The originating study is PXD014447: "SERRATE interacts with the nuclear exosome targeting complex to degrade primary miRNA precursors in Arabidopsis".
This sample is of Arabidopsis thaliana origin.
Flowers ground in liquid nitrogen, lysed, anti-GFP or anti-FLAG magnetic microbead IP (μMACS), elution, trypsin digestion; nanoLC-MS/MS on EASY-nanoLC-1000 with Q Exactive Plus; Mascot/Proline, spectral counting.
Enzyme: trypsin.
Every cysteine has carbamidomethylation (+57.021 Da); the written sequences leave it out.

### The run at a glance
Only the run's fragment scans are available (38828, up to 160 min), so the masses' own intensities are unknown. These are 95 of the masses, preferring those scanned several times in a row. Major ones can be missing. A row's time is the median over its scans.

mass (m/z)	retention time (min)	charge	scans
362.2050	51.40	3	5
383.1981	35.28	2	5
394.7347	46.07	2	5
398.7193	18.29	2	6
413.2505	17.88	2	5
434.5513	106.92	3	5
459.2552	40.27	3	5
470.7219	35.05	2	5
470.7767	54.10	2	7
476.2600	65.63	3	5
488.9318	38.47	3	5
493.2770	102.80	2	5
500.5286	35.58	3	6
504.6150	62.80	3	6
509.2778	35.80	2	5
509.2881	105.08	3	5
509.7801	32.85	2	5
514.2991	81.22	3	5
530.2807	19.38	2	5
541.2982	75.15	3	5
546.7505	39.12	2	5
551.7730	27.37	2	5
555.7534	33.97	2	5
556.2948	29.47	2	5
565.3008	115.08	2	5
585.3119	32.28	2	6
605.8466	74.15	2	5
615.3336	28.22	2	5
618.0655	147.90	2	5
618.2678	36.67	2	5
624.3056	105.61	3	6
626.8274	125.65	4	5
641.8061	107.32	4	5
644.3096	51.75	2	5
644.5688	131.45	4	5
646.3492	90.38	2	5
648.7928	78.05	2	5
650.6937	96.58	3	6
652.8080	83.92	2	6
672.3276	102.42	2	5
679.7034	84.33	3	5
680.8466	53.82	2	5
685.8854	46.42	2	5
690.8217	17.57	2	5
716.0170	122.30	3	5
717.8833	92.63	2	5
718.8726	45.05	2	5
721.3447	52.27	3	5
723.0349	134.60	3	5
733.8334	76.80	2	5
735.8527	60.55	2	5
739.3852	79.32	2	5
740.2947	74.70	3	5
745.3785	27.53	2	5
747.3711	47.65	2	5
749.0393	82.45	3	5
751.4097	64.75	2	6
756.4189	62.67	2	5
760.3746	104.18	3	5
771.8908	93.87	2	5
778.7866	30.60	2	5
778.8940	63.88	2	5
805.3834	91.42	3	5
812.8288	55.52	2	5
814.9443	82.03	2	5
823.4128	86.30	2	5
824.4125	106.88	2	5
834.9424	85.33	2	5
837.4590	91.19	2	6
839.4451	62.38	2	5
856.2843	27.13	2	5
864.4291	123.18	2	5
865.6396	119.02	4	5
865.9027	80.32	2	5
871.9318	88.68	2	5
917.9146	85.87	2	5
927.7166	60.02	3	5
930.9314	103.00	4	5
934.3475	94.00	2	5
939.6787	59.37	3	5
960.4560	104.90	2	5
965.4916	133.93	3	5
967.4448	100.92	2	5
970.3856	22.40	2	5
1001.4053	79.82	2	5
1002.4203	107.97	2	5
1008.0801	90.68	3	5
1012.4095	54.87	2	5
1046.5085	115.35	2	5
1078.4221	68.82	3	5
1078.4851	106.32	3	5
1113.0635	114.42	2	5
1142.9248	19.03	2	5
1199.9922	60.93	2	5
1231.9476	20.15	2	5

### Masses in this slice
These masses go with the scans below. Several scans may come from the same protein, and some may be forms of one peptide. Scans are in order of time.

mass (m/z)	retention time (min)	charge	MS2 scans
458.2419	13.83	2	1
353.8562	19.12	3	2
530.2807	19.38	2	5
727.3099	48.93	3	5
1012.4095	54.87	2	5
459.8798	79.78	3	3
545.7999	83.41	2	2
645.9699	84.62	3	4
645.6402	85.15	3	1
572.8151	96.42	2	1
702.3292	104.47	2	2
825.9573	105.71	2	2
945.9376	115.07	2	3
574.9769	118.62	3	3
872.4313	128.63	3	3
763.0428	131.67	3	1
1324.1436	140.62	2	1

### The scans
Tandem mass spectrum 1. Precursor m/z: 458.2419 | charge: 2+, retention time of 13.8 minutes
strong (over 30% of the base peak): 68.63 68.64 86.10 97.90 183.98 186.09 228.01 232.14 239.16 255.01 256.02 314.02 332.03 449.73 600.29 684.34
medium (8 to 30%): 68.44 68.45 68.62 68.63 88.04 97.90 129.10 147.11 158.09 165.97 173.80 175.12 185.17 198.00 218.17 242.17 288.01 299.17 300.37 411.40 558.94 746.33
Interpreted peaks: [(175.12, "y1 +R"), (232.14, "y2 +G"), (186.09, "b2 +NA"), (299.17, "b3 +I"), (684.34, "b7"), (600.29, "y6-NH3"), (158.09, "a2"), (449.73, "precursor-NH3^2+"), (86.10, "imm(L/I)"), (88.04, "imm(D)")]
Hits: {"NAIGGRDGR": "60%"}
From: Probable pectate lyase 8 (At3g07010, Q9M8Z8) (or a close relative), if the peptide is right

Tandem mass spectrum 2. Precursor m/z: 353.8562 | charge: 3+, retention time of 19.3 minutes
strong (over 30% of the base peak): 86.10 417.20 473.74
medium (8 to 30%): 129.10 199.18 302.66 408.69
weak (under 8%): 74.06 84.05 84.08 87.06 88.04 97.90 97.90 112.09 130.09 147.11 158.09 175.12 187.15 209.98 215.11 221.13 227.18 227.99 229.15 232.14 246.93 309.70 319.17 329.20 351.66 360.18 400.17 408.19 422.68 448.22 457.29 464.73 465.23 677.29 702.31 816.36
Interpreted peaks: [(175.12, "y1 +R"), (232.14, "y2 +G"), (319.17, "y3 +S"), (448.22, "y4 +E"), (302.66, "y5^2+ +R"), (360.18, "y6^2+ +D"), (417.20, "y7^2+ +N"), (473.74, "y8^2+ +I"), (227.18, "b2 +II"), (158.09, "y1-NH3"), (215.11, "y2-NH3"), (702.31, "y6-NH3"), (351.66, "y6-NH3^2+"), (816.36, "y7-NH3"), (408.19, "y7-H2O^2+"), (408.69, "y7-NH3^2+"), (464.73, "y8-H2O^2+"), (465.23, "y8-NH3^2+"), (199.18, "a2"), (84.05, "imm(E-H2O)"), (86.10, "imm(L/I)"), (87.06, "imm(N)"), (88.04, "imm(D)"), (112.09, "imm(R-NH3)")]
Hits: {"IINDRESGR": "99%"}
From: Glycine-rich RNA-binding protein 8 (RBG8, Q03251)

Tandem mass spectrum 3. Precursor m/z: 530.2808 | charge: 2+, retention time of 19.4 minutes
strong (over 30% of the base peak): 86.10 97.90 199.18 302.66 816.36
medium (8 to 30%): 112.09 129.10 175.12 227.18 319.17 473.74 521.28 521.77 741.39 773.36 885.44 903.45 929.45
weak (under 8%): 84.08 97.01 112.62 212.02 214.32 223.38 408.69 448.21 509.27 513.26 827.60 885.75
Same neutral mass as scan 2, at another charge and at about the same time. Recurring here: scan 2's b2, y1, y3, y4, y5^2+ and y8^2+.
Interpreted peaks: [(175.12, "y1 +R"), (319.17, "y3 +SG"), (448.21, "y4 +E"), (302.66, "y5^2+ +R"), (473.74, "y8^2+ +IND"), (227.18, "b2 +II"), (741.39, "b6"), (885.44, "b8 +SG"), (816.36, "y7-NH3"), (408.69, "y7-NH3^2+"), (929.45, "y8-NH3"), (199.18, "a2"), (521.28, "precursor-H2O^2+"), (521.77, "precursor-NH3^2+"), (86.10, "imm(L/I)"), (112.09, "imm(R-NH3)")]
Hits: {"IINDRESGR": "99%"}
From: Glycine-rich RNA-binding protein 8 (RBG8, Q03251)

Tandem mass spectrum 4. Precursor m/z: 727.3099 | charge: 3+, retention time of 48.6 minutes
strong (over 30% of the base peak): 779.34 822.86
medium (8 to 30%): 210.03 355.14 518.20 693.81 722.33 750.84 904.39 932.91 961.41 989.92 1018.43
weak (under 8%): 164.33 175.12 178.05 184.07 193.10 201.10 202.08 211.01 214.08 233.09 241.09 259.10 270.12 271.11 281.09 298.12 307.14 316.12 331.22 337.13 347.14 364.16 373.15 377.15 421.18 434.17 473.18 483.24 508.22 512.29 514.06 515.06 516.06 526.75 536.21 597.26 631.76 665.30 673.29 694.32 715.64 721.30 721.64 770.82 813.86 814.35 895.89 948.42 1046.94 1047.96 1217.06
Interpreted peaks: [(175.12, "y1 +R"), (331.22, "y2 +R"), (483.24, "y10^2+"), (526.75, "y11^2+ +S"), (665.30, "y14^2+ +GGY"), (693.81, "y15^2+ +G"), (722.33, "y16^2+ +G"), (750.84, "y17^2+ +G"), (779.34, "y18^2+ +G"), (822.86, "y19^2+ +S"), (904.39, "y20^2+ +Y"), (932.91, "y21^2+ +G"), (961.41, "y22^2+ +G"), (989.92, "y23^2+ +G"), (1018.43, "y24^2+ +G"), (1046.94, "y25^2+ +G"), (202.08, "b3 +SGG"), (259.10, "b4 +G"), (316.12, "b5 +G"), (373.15, "b6 +G"), (536.21, "b7 +Y"), (948.42, "y10-NH3"), (770.82, "y18-NH3^2+"), (813.86, "y19-H2O^2+"), (814.35, "y19-NH3^2+"), (895.89, "y20-NH3^2+"), (184.07, "b3-H2O"), (241.09, "b4-H2O"), (298.12, "b5-H2O"), (355.14, "b6-H2O"), (518.20, "b7-H2O"), (508.22, "a7"), (721.30, "precursor-H2O^3+"), (721.64, "precursor-NH3^3+")]
Hits: {"SGGGGGYSGGGGGGYSGGGGGGYERR": "99%"}
From: Glycine-rich RNA-binding protein 8 (RBG8, Q03251)

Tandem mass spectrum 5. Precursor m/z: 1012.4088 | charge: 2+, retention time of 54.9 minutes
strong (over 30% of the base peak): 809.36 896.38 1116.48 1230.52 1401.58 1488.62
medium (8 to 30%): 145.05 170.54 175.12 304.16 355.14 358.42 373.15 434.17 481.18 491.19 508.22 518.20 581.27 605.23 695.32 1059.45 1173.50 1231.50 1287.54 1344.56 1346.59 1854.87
Interpreted peaks: [(175.12, "y1 +R"), (304.16, "y2 +E"), (581.27, "y5 +GGY"), (695.32, "y7 +GG"), (809.36, "y9 +GG"), (896.38, "y10 +S"), (1059.45, "y11 +Y"), (1116.48, "y12 +G"), (1173.50, "y13 +G"), (1230.52, "y14 +G"), (1287.54, "y15 +G"), (1344.56, "y16 +G"), (1401.58, "y17 +G"), (1488.62, "y18 +S"), (373.15, "b6"), (355.14, "b6-H2O"), (518.20, "b7-H2O"), (605.23, "b8-H2O")]
Hits: {"SGGGGGYSGGGGGGYSGGGGGGYER": "99%"}
From: Glycine-rich RNA-binding protein 8 (RBG8, Q03251)

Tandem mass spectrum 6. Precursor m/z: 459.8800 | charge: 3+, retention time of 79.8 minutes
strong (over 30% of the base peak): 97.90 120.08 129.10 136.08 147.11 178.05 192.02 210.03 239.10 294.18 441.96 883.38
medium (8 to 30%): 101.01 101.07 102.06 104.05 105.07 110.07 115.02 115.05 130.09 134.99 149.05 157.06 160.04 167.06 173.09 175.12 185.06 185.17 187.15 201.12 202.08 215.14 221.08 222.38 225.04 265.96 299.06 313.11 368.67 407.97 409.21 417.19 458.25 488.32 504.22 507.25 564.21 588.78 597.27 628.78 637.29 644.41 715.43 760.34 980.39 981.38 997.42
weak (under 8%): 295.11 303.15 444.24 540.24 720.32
Interpreted peaks: [(147.11, "y1 +K"), (294.18, "y2 +F"), (409.21, "y3 +D"), (540.24, "y4 +M"), (597.27, "y5 +G"), (760.34, "y6 +Y"), (507.25, "y8^2+ +RP"), (588.78, "y9^2+ +Y"), (202.08, "b2 +SN"), (129.10, "y1-H2O"), (130.09, "y1-NH3"), (637.29, "y10-NH3^2+"), (185.06, "b2-NH3"), (504.22, "b4-NH3"), (564.21, "internal PYGMD"), (104.05, "imm(M)"), (120.08, "imm(F)"), (136.08, "imm(Y)")]
Hits: {"SNYRPYGMDFK": "99%"}
From: Anther-specific proline-rich protein APG (APG, P40602)

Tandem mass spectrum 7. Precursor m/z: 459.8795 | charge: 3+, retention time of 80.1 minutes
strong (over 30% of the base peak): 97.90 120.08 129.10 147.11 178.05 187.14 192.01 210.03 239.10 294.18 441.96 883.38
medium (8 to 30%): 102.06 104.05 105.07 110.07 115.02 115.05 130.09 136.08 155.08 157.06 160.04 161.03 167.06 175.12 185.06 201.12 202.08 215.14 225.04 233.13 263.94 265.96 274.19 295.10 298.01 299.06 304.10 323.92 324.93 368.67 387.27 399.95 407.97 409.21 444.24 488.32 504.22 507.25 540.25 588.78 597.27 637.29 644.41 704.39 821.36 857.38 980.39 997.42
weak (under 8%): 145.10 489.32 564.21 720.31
Same precursor as scan 6 and at about the same time. The peaks in common include that scan's b2, y1, y2, y3, y4, y5, y8^2+ and y9^2+.
Interpreted peaks: [(147.11, "y1 +K"), (294.18, "y2 +F"), (409.21, "y3 +D"), (540.25, "y4 +M"), (597.27, "y5 +G"), (857.38, "y7 +PY"), (507.25, "y8^2+ +R"), (588.78, "y9^2+ +Y"), (202.08, "b2 +SN"), (129.10, "y1-H2O"), (130.09, "y1-NH3"), (637.29, "y10-NH3^2+"), (185.06, "b2-NH3"), (504.22, "b4-NH3"), (821.36, "b7-NH3"), (304.10, "internal GMD"), (564.21, "internal PYGMD"), (104.05, "imm(M)"), (120.08, "imm(F)"), (136.08, "imm(Y)")]
Hits: {"SNYRPYGMDFK": "99%"}
From: Anther-specific proline-rich protein APG (APG, P40602)

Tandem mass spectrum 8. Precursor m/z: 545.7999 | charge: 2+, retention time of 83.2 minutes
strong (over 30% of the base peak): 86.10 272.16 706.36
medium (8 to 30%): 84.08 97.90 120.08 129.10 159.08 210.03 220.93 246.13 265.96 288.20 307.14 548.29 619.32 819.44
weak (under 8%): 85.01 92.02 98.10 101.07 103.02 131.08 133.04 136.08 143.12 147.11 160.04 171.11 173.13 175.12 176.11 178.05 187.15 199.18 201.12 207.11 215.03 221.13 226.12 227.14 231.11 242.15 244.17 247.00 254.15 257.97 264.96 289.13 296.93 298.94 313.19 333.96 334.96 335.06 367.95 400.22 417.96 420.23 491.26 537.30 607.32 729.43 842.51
Interpreted peaks: [(147.11, "y1 +K"), (307.14, "y2 +C"), (420.23, "y3 +L"), (491.26, "y4 +A"), (548.29, "y5 +G"), (619.32, "y6 +A"), (706.36, "y7 +S"), (819.44, "y8 +L"), (159.08, "b2 +TG"), (272.16, "b3 +L"), (129.10, "y1-H2O"), (289.13, "y2-H2O"), (254.15, "b3-H2O"), (131.08, "a2"), (244.17, "a3"), (143.12, "internal GL-CO"), (171.11, "internal GL"), (173.13, "internal LS-CO"), (201.12, "internal LS"), (242.15, "internal GAL"), (313.19, "internal AGAL"), (84.08, "imm(K-NH3)"), (86.10, "imm(L/I)"), (133.04, "imm(C(cam))")]
Hits: {"TGLLSAGALCK": "99%"}
From: Anther-specific proline-rich protein APG (APG, P40602)

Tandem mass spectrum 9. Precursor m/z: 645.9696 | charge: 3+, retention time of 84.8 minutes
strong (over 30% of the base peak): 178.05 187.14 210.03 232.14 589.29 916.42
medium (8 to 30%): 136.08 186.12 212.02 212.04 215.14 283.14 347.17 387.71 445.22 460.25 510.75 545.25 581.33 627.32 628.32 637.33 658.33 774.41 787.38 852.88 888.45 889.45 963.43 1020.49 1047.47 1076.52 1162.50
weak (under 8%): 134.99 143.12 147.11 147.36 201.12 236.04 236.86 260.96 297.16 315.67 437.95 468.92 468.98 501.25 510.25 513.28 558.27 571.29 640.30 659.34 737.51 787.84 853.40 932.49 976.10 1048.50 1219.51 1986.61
Interpreted peaks: [(232.14, "y2 +GR"), (347.17, "y3 +D"), (460.25, "y4 +L"), (589.29, "y5 +E"), (774.41, "y7 +GK"), (387.71, "y7^2+"), (889.45, "y8 +N(deam)"), (445.22, "y8^2+"), (1020.49, "y9 +M"), (510.75, "y9^2+"), (545.25, "b5"), (658.33, "b6 +I"), (787.38, "b7 +E"), (916.42, "b8 +E"), (1047.47, "b9 +M"), (1162.50, "b10 +N(deam)"), (1219.51, "b11 +G"), (852.88, "b15^2+"), (571.29, "y5-H2O"), (640.30, "precursor-NH3^3+"), (186.12, "internal GK")]
Hits: {"AMRDAIEEMN(deam)GKELDGR": "99%"}
From: Glycine-rich RNA-binding protein 8 (RBG8, Q03251)

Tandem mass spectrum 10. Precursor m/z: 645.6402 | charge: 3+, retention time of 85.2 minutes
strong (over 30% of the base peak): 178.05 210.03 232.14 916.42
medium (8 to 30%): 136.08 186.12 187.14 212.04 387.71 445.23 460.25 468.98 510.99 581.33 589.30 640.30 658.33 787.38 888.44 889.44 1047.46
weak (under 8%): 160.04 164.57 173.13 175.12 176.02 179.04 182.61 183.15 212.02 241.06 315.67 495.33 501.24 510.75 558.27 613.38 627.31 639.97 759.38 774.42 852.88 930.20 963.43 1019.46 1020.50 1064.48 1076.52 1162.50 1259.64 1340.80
Relative to scan 9, this peptide measures about 0.99 Da lighter. The peaks in common include that scan's b7, b8, b9, y2, y4, y5, y7 and y7^2+.
Interpreted peaks: [(175.12, "y1 +R"), (232.14, "y2 +G"), (460.25, "y4 +LD"), (589.30, "y5 +E"), (774.42, "y7 +GK"), (387.71, "y7^2+"), (658.33, "b6"), (787.38, "b7 +E"), (916.42, "b8 +E"), (1047.46, "b9 +M"), (501.24, "y9-H2O^2+"), (759.38, "a7"), (1019.46, "a9"), (639.97, "precursor-NH3^3+"), (640.30, "precursor-NH3^3+ iso1")]
Hits: {"AMRDAIEEMNGKELDGR": "99%"}
From: Glycine-rich RNA-binding protein 8 (RBG8, Q03251)

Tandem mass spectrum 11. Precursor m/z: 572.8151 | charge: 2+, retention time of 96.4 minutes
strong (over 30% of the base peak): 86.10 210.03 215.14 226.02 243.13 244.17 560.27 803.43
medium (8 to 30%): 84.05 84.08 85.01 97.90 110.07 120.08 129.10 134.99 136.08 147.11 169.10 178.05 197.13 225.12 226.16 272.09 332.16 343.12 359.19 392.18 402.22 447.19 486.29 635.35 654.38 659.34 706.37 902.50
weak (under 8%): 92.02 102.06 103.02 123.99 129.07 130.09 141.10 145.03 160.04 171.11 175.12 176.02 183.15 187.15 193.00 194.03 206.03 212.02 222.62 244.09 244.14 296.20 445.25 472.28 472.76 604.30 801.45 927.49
Interpreted peaks: [(147.11, "y1 +K"), (244.17, "y2 +P"), (359.19, "y3 +D"), (472.28, "y4 +L"), (635.35, "y5 +Y"), (706.37, "y6 +A"), (803.43, "y7 +P"), (402.22, "y7^2+"), (902.50, "y8 +V"), (243.13, "b2 +EI"), (129.10, "y1-H2O"), (130.09, "y1-NH3"), (226.16, "y2-H2O"), (225.12, "b2-H2O"), (102.06, "a1"), (215.14, "a2"), (141.10, "internal PA-CO"), (169.10, "internal PA"), (197.13, "internal VP"), (332.16, "internal PAY"), (392.18, "internal YLD"), (445.25, "internal PAYL"), (560.27, "internal PAYLD"), (84.05, "imm(E-H2O)"), (84.08, "imm(K-NH3)"), (86.10, "imm(L/I)"), (136.08, "imm(Y)")]
Hits: {"EIVPAYLDPK": "99%"}
From: Anther-specific proline-rich protein APG (APG, P40602)

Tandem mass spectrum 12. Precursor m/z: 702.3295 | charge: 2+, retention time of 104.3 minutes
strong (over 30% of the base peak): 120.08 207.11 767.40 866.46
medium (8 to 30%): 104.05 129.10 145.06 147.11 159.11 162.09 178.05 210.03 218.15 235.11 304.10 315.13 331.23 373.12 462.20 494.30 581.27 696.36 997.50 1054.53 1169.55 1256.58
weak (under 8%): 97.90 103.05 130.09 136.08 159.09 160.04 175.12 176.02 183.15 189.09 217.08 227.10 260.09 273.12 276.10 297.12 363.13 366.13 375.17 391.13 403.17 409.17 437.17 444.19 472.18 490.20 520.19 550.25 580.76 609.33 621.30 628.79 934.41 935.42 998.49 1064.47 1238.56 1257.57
Interpreted peaks: [(147.11, "y1 +K"), (218.15, "y2 +A"), (331.23, "y3 +L"), (494.30, "y4 +Y"), (609.33, "y5 +D"), (696.36, "y6 +S"), (767.40, "y7 +A"), (866.46, "y8 +V"), (997.50, "y9 +M"), (1054.53, "y10 +G"), (1169.55, "y11 +N(deam)"), (1256.58, "y12 +S"), (628.79, "y12^2+"), (235.11, "b2 +FS"), (129.10, "y1-H2O"), (130.09, "y1-NH3"), (520.19, "b5-H2O"), (207.11, "a2"), (260.09, "internal SN(deam)G"), (304.10, "internal N(deam)GM"), (366.13, "internal SDY"), (391.13, "internal SN(deam)GM"), (403.17, "internal N(deam)GMV"), (437.17, "internal ASDY"), (104.05, "imm(M)"), (120.08, "imm(F)"), (136.08, "imm(Y)")]
Hits: {"FSN(deam)GMVASDYLAK": "99%"}
From: Anther-specific proline-rich protein APG (APG, P40602)

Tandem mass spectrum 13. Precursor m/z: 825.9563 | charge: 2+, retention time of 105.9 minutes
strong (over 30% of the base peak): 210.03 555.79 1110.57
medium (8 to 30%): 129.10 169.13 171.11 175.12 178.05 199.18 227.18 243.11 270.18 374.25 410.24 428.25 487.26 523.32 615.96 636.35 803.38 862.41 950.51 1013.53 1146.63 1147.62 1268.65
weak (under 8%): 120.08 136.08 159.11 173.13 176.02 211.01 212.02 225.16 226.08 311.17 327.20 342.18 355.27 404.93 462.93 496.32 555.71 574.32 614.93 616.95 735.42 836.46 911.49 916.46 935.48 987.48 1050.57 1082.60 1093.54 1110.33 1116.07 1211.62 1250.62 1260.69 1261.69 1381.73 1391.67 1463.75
Interpreted peaks: [(175.12, "y1 +R"), (487.26, "y4 +PSQ"), (803.38, "y7 +GCV"), (916.46, "y8 +L"), (1013.53, "y9 +P"), (1110.57, "y10 +P"), (555.79, "y10^2+"), (1211.62, "y11 +T"), (1268.65, "y12 +G"), (1381.73, "y13 +I"), (171.11, "b2 +IG"), (270.18, "b3 +V"), (1261.69, "b13"), (1093.54, "y10-NH3"), (1250.62, "y12-H2O"), (523.32, "b6-H2O"), (1146.63, "b12-H2O"), (327.20, "internal GVIG")]
Hits: {"IGVIGTPPLGCVPSQR": "99%"}
From: Anther-specific proline-rich protein APG (APG, P40602)
Probable co-eluting peptide: LIGDAAKNQVAMNPVNTVFDAKR (3+), giving b2 227.18, y3 374.25, y5 636.35, y7 836.46, b9 911.49, y8 950.51

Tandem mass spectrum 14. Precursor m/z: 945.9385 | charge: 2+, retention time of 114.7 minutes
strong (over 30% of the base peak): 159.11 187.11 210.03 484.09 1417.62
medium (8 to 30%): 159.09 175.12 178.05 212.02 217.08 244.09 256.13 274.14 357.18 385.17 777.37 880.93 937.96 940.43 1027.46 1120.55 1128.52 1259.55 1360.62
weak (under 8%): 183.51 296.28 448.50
Interpreted peaks: [(175.12, "y1 +R"), (777.37, "y7"), (940.43, "y8 +Y"), (1027.46, "y9 +S"), (1128.52, "y10 +T"), (1259.55, "y11 +M"), (1360.62, "y12 +T"), (1417.62, "y13 +G"), (244.09, "b3-H2O"), (357.18, "b4-H2O")]
Hits: {"SSSLVGTMTSYSGALNCR": "90%"}
From: Probable pectate lyase 8 (At3g07010, Q9M8Z8)

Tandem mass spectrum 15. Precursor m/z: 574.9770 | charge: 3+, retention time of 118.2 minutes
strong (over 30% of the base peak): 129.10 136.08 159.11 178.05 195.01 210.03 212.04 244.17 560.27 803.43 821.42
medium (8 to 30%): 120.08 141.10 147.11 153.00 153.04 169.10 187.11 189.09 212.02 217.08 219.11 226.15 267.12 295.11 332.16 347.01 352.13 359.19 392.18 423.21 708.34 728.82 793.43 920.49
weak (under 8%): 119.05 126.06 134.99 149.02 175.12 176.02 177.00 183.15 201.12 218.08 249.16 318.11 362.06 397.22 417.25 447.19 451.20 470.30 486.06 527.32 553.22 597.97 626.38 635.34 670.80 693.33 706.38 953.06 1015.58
Relative to scan 11, this peptide measures about 578.29 Da heavier. The peaks in common include that scan's y1, y2, y3, y5, y6 and y7. Shifted by that mass: scan 11's b2 to 821.42 (b7 here).
Interpreted peaks: [(147.11, "y1 +K"), (244.17, "y2 +P"), (359.19, "y3 +D"), (635.34, "y5 +YL"), (706.38, "y6 +A"), (803.43, "y7 +P"), (1015.58, "y9 +IV"), (295.11, "b2 +YM"), (352.13, "b3 +G"), (451.20, "b4 +V"), (708.34, "b6 +KE"), (821.42, "b7 +I"), (920.49, "b8 +V"), (129.10, "y1-H2O"), (226.15, "y2-H2O"), (267.12, "a2"), (423.21, "a4"), (793.43, "a7"), (332.16, "internal PAY"), (392.18, "internal YLD"), (470.30, "internal VKEI"), (560.27, "internal PAYLD"), (136.08, "imm(Y)")]
Hits: {"YMGVKEIVPAYLDPK": "99%"}
From: Anther-specific proline-rich protein APG (APG, P40602)

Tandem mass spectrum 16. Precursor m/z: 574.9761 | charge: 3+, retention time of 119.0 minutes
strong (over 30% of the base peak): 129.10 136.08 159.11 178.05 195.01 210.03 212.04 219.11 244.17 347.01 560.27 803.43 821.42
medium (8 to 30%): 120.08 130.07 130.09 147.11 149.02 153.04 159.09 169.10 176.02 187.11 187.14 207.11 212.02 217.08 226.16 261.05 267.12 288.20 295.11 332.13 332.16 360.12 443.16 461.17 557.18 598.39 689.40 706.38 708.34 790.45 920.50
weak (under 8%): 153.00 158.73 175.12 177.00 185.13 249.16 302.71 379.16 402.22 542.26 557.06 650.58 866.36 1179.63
Same precursor as scan 15. Shared peaks include scan 15's b2, b6, b7, b8, y1, y2, y6 and y7.
Interpreted peaks: [(147.11, "y1 +K"), (244.17, "y2 +P"), (706.38, "y6"), (803.43, "y7 +P"), (402.22, "y7^2+"), (295.11, "b2 +YM"), (708.34, "b6"), (821.42, "b7 +I"), (920.50, "b8 +V"), (129.10, "y1-H2O"), (130.09, "y1-NH3"), (226.16, "y2-H2O"), (267.12, "a2"), (332.16, "internal PAY"), (560.27, "internal PAYLD"), (136.08, "imm(Y)")]
Hits: {"YMGVKEIVPAYLDPK": "99%"}
From: Anther-specific proline-rich protein APG (APG, P40602)

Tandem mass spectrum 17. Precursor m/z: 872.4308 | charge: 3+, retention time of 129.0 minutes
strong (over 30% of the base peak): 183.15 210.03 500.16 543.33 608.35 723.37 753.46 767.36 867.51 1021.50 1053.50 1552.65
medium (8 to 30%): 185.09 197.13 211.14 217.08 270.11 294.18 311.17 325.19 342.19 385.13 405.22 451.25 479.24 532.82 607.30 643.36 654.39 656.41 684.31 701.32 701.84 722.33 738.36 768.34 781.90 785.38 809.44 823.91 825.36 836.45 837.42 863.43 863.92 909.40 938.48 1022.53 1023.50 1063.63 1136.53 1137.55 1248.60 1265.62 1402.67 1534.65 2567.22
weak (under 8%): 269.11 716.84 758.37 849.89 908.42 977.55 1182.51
Interpreted peaks: [(543.33, "y5"), (656.41, "y6 +I"), (753.46, "y7 +P"), (867.51, "y8 +N"), (1063.63, "y10 +PV"), (781.90, "y15^2+"), (738.36, "b6"), (837.42, "b7 +V"), (938.48, "b8 +T"), (1053.50, "b9 +D"), (1552.65, "b14"), (825.36, "b15^2+ +P"), (1534.65, "b14-H2O"), (809.44, "a7"), (270.11, "internal DPG"), (325.19, "internal NPI"), (500.16, "internal PGDDD")]
Hits: {"DGRFYVVTDPGDDDPVNPIPGTLR": "90%"}
From: Probable pectate lyase 8 (At3g07010, Q9M8Z8)

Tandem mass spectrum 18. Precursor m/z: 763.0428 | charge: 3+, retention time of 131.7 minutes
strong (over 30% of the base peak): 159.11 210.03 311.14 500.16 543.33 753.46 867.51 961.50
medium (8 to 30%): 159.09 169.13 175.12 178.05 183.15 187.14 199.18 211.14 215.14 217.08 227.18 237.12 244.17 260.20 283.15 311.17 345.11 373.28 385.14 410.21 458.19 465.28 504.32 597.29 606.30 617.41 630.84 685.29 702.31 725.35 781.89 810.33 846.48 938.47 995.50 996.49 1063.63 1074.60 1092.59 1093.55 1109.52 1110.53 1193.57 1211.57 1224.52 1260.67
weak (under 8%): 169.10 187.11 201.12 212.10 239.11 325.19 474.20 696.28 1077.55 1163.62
Against scan 17, the neutral mass is about 328.16 Da lighter. Recurring here: scan 17's y5, y7, y8, y10 and y15^2+. Shifted by that mass: that scan's b9 to 725.35 (b6 here).
Interpreted peaks: [(175.12, "y1 +R"), (543.33, "y5"), (753.46, "y7 +PI"), (867.51, "y8 +N"), (1063.63, "y10 +PV"), (781.89, "y15^2+"), (311.14, "b2 +FY"), (410.21, "b3 +V"), (725.35, "b6 +VTD"), (283.15, "a2"), (311.17, "internal PVN"), (325.19, "internal NPI"), (385.14, "internal DPGD"), (500.16, "internal PGDDD")]
Hits: {"FYVVTDPGDDDPVNPIPGTLR": "90%"}
From: Probable pectate lyase 8 (At3g07010, Q9M8Z8)

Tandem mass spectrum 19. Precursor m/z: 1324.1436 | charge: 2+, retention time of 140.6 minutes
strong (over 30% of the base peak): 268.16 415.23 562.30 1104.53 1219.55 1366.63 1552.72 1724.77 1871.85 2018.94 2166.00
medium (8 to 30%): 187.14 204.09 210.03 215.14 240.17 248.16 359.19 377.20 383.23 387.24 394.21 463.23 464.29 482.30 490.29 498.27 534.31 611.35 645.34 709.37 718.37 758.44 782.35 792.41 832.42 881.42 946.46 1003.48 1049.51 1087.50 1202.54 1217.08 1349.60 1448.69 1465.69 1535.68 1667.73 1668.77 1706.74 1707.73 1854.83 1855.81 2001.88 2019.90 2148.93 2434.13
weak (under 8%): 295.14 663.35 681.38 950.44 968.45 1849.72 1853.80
Interpreted peaks: [(248.16, "y2 +TK"), (377.20, "y3 +E"), (490.29, "y4 +L"), (718.37, "y6 +NN"), (832.42, "y7 +N"), (946.46, "y8 +N"), (1003.48, "y9 +G"), (1104.53, "y10 +T"), (1219.55, "y11 +D"), (1366.63, "y12 +F"), (1465.69, "y13 +V"), (1552.72, "y14 +S"), (1667.73, "y15 +D"), (1724.77, "y16 +G"), (1871.85, "y17 +F"), (2166.00, "y19 +FF"), (1217.08, "y22^2+ +PAV"), (215.14, "b2 +TI"), (383.23, "b4 +PA"), (482.30, "b5 +V"), (359.19, "y3-H2O"), (1087.50, "y10-NH3"), (1202.54, "y11-NH3"), (1349.60, "y12-NH3"), (1535.68, "y14-NH3"), (1706.74, "y16-H2O"), (1707.73, "y16-NH3"), (1854.83, "y17-NH3"), (2001.88, "y18-NH3"), (2148.93, "y19-NH3"), (464.29, "b5-H2O"), (611.35, "b6-H2O"), (187.14, "a2"), (268.16, "internal PAV"), (295.14, "internal FF"), (394.21, "internal VFF"), (415.23, "internal PAVF"), (562.30, "internal PAVFF"), (709.37, "internal PAVFFF")]
Hits: {"TIPAVFFFGDSVFDTGNNNNLETK": "99%"}
From: Anther-specific proline-rich protein APG (APG, P40602)

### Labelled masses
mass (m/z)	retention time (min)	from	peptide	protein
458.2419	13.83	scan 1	NAIGGRDGR (uncertain)	At3g07010 (or a close relative), if the peptide is right
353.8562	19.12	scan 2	IINDRESGR	RBG8
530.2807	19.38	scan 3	IINDRESGR	RBG8
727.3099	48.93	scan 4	SGGGGGYSGGGGGGYSGGGGGGYERR	RBG8
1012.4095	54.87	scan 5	SGGGGGYSGGGGGGYSGGGGGGYER	RBG8
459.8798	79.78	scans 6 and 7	SNYRPYGMDFK	APG
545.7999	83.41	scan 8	TGLLSAGALCK	APG
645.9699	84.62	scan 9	AMRDAIEEMN(deam)GKELDGR	RBG8
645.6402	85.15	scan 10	AMRDAIEEMNGKELDGR	RBG8
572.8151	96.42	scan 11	EIVPAYLDPK	APG
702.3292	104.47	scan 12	FSN(deam)GMVASDYLAK	APG
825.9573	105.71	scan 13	IGVIGTPPLGCVPSQR	APG
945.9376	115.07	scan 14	SSSLVGTMTSYSGALNCR	At3g07010
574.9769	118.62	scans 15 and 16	YMGVKEIVPAYLDPK	APG
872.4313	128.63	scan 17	DGRFYVVTDPGDDDPVNPIPGTLR	At3g07010
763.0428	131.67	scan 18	FYVVTDPGDDDPVNPIPGTLR	At3g07010
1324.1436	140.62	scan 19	TIPAVFFFGDSVFDTGNNNNLETK	APG

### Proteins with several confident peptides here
- Scans 2, 3, 4, 5, 9 and 10: 4 peptides of Glycine-rich RNA-binding protein 8 (RBG8, Q03251). These scans cover residues 37-45, 59-75 and 103-128 of its 169 residues.
- Scans 6, 7, 8, 11, 12, 13, 15, 16 and 19: 7 peptides of Anther-specific proline-rich protein APG (APG, P40602). These scans cover residues 201-224, 227-237, 245-272, 397-412 and 481-491 of its 534 residues.
- Scans 14, 17 and 18: 3 peptides of Probable pectate lyase 8 (At3g07010, Q9M8Z8). These scans cover residues 103-126 and 394-411 of its 416 residues. Scan 1 may belong here too.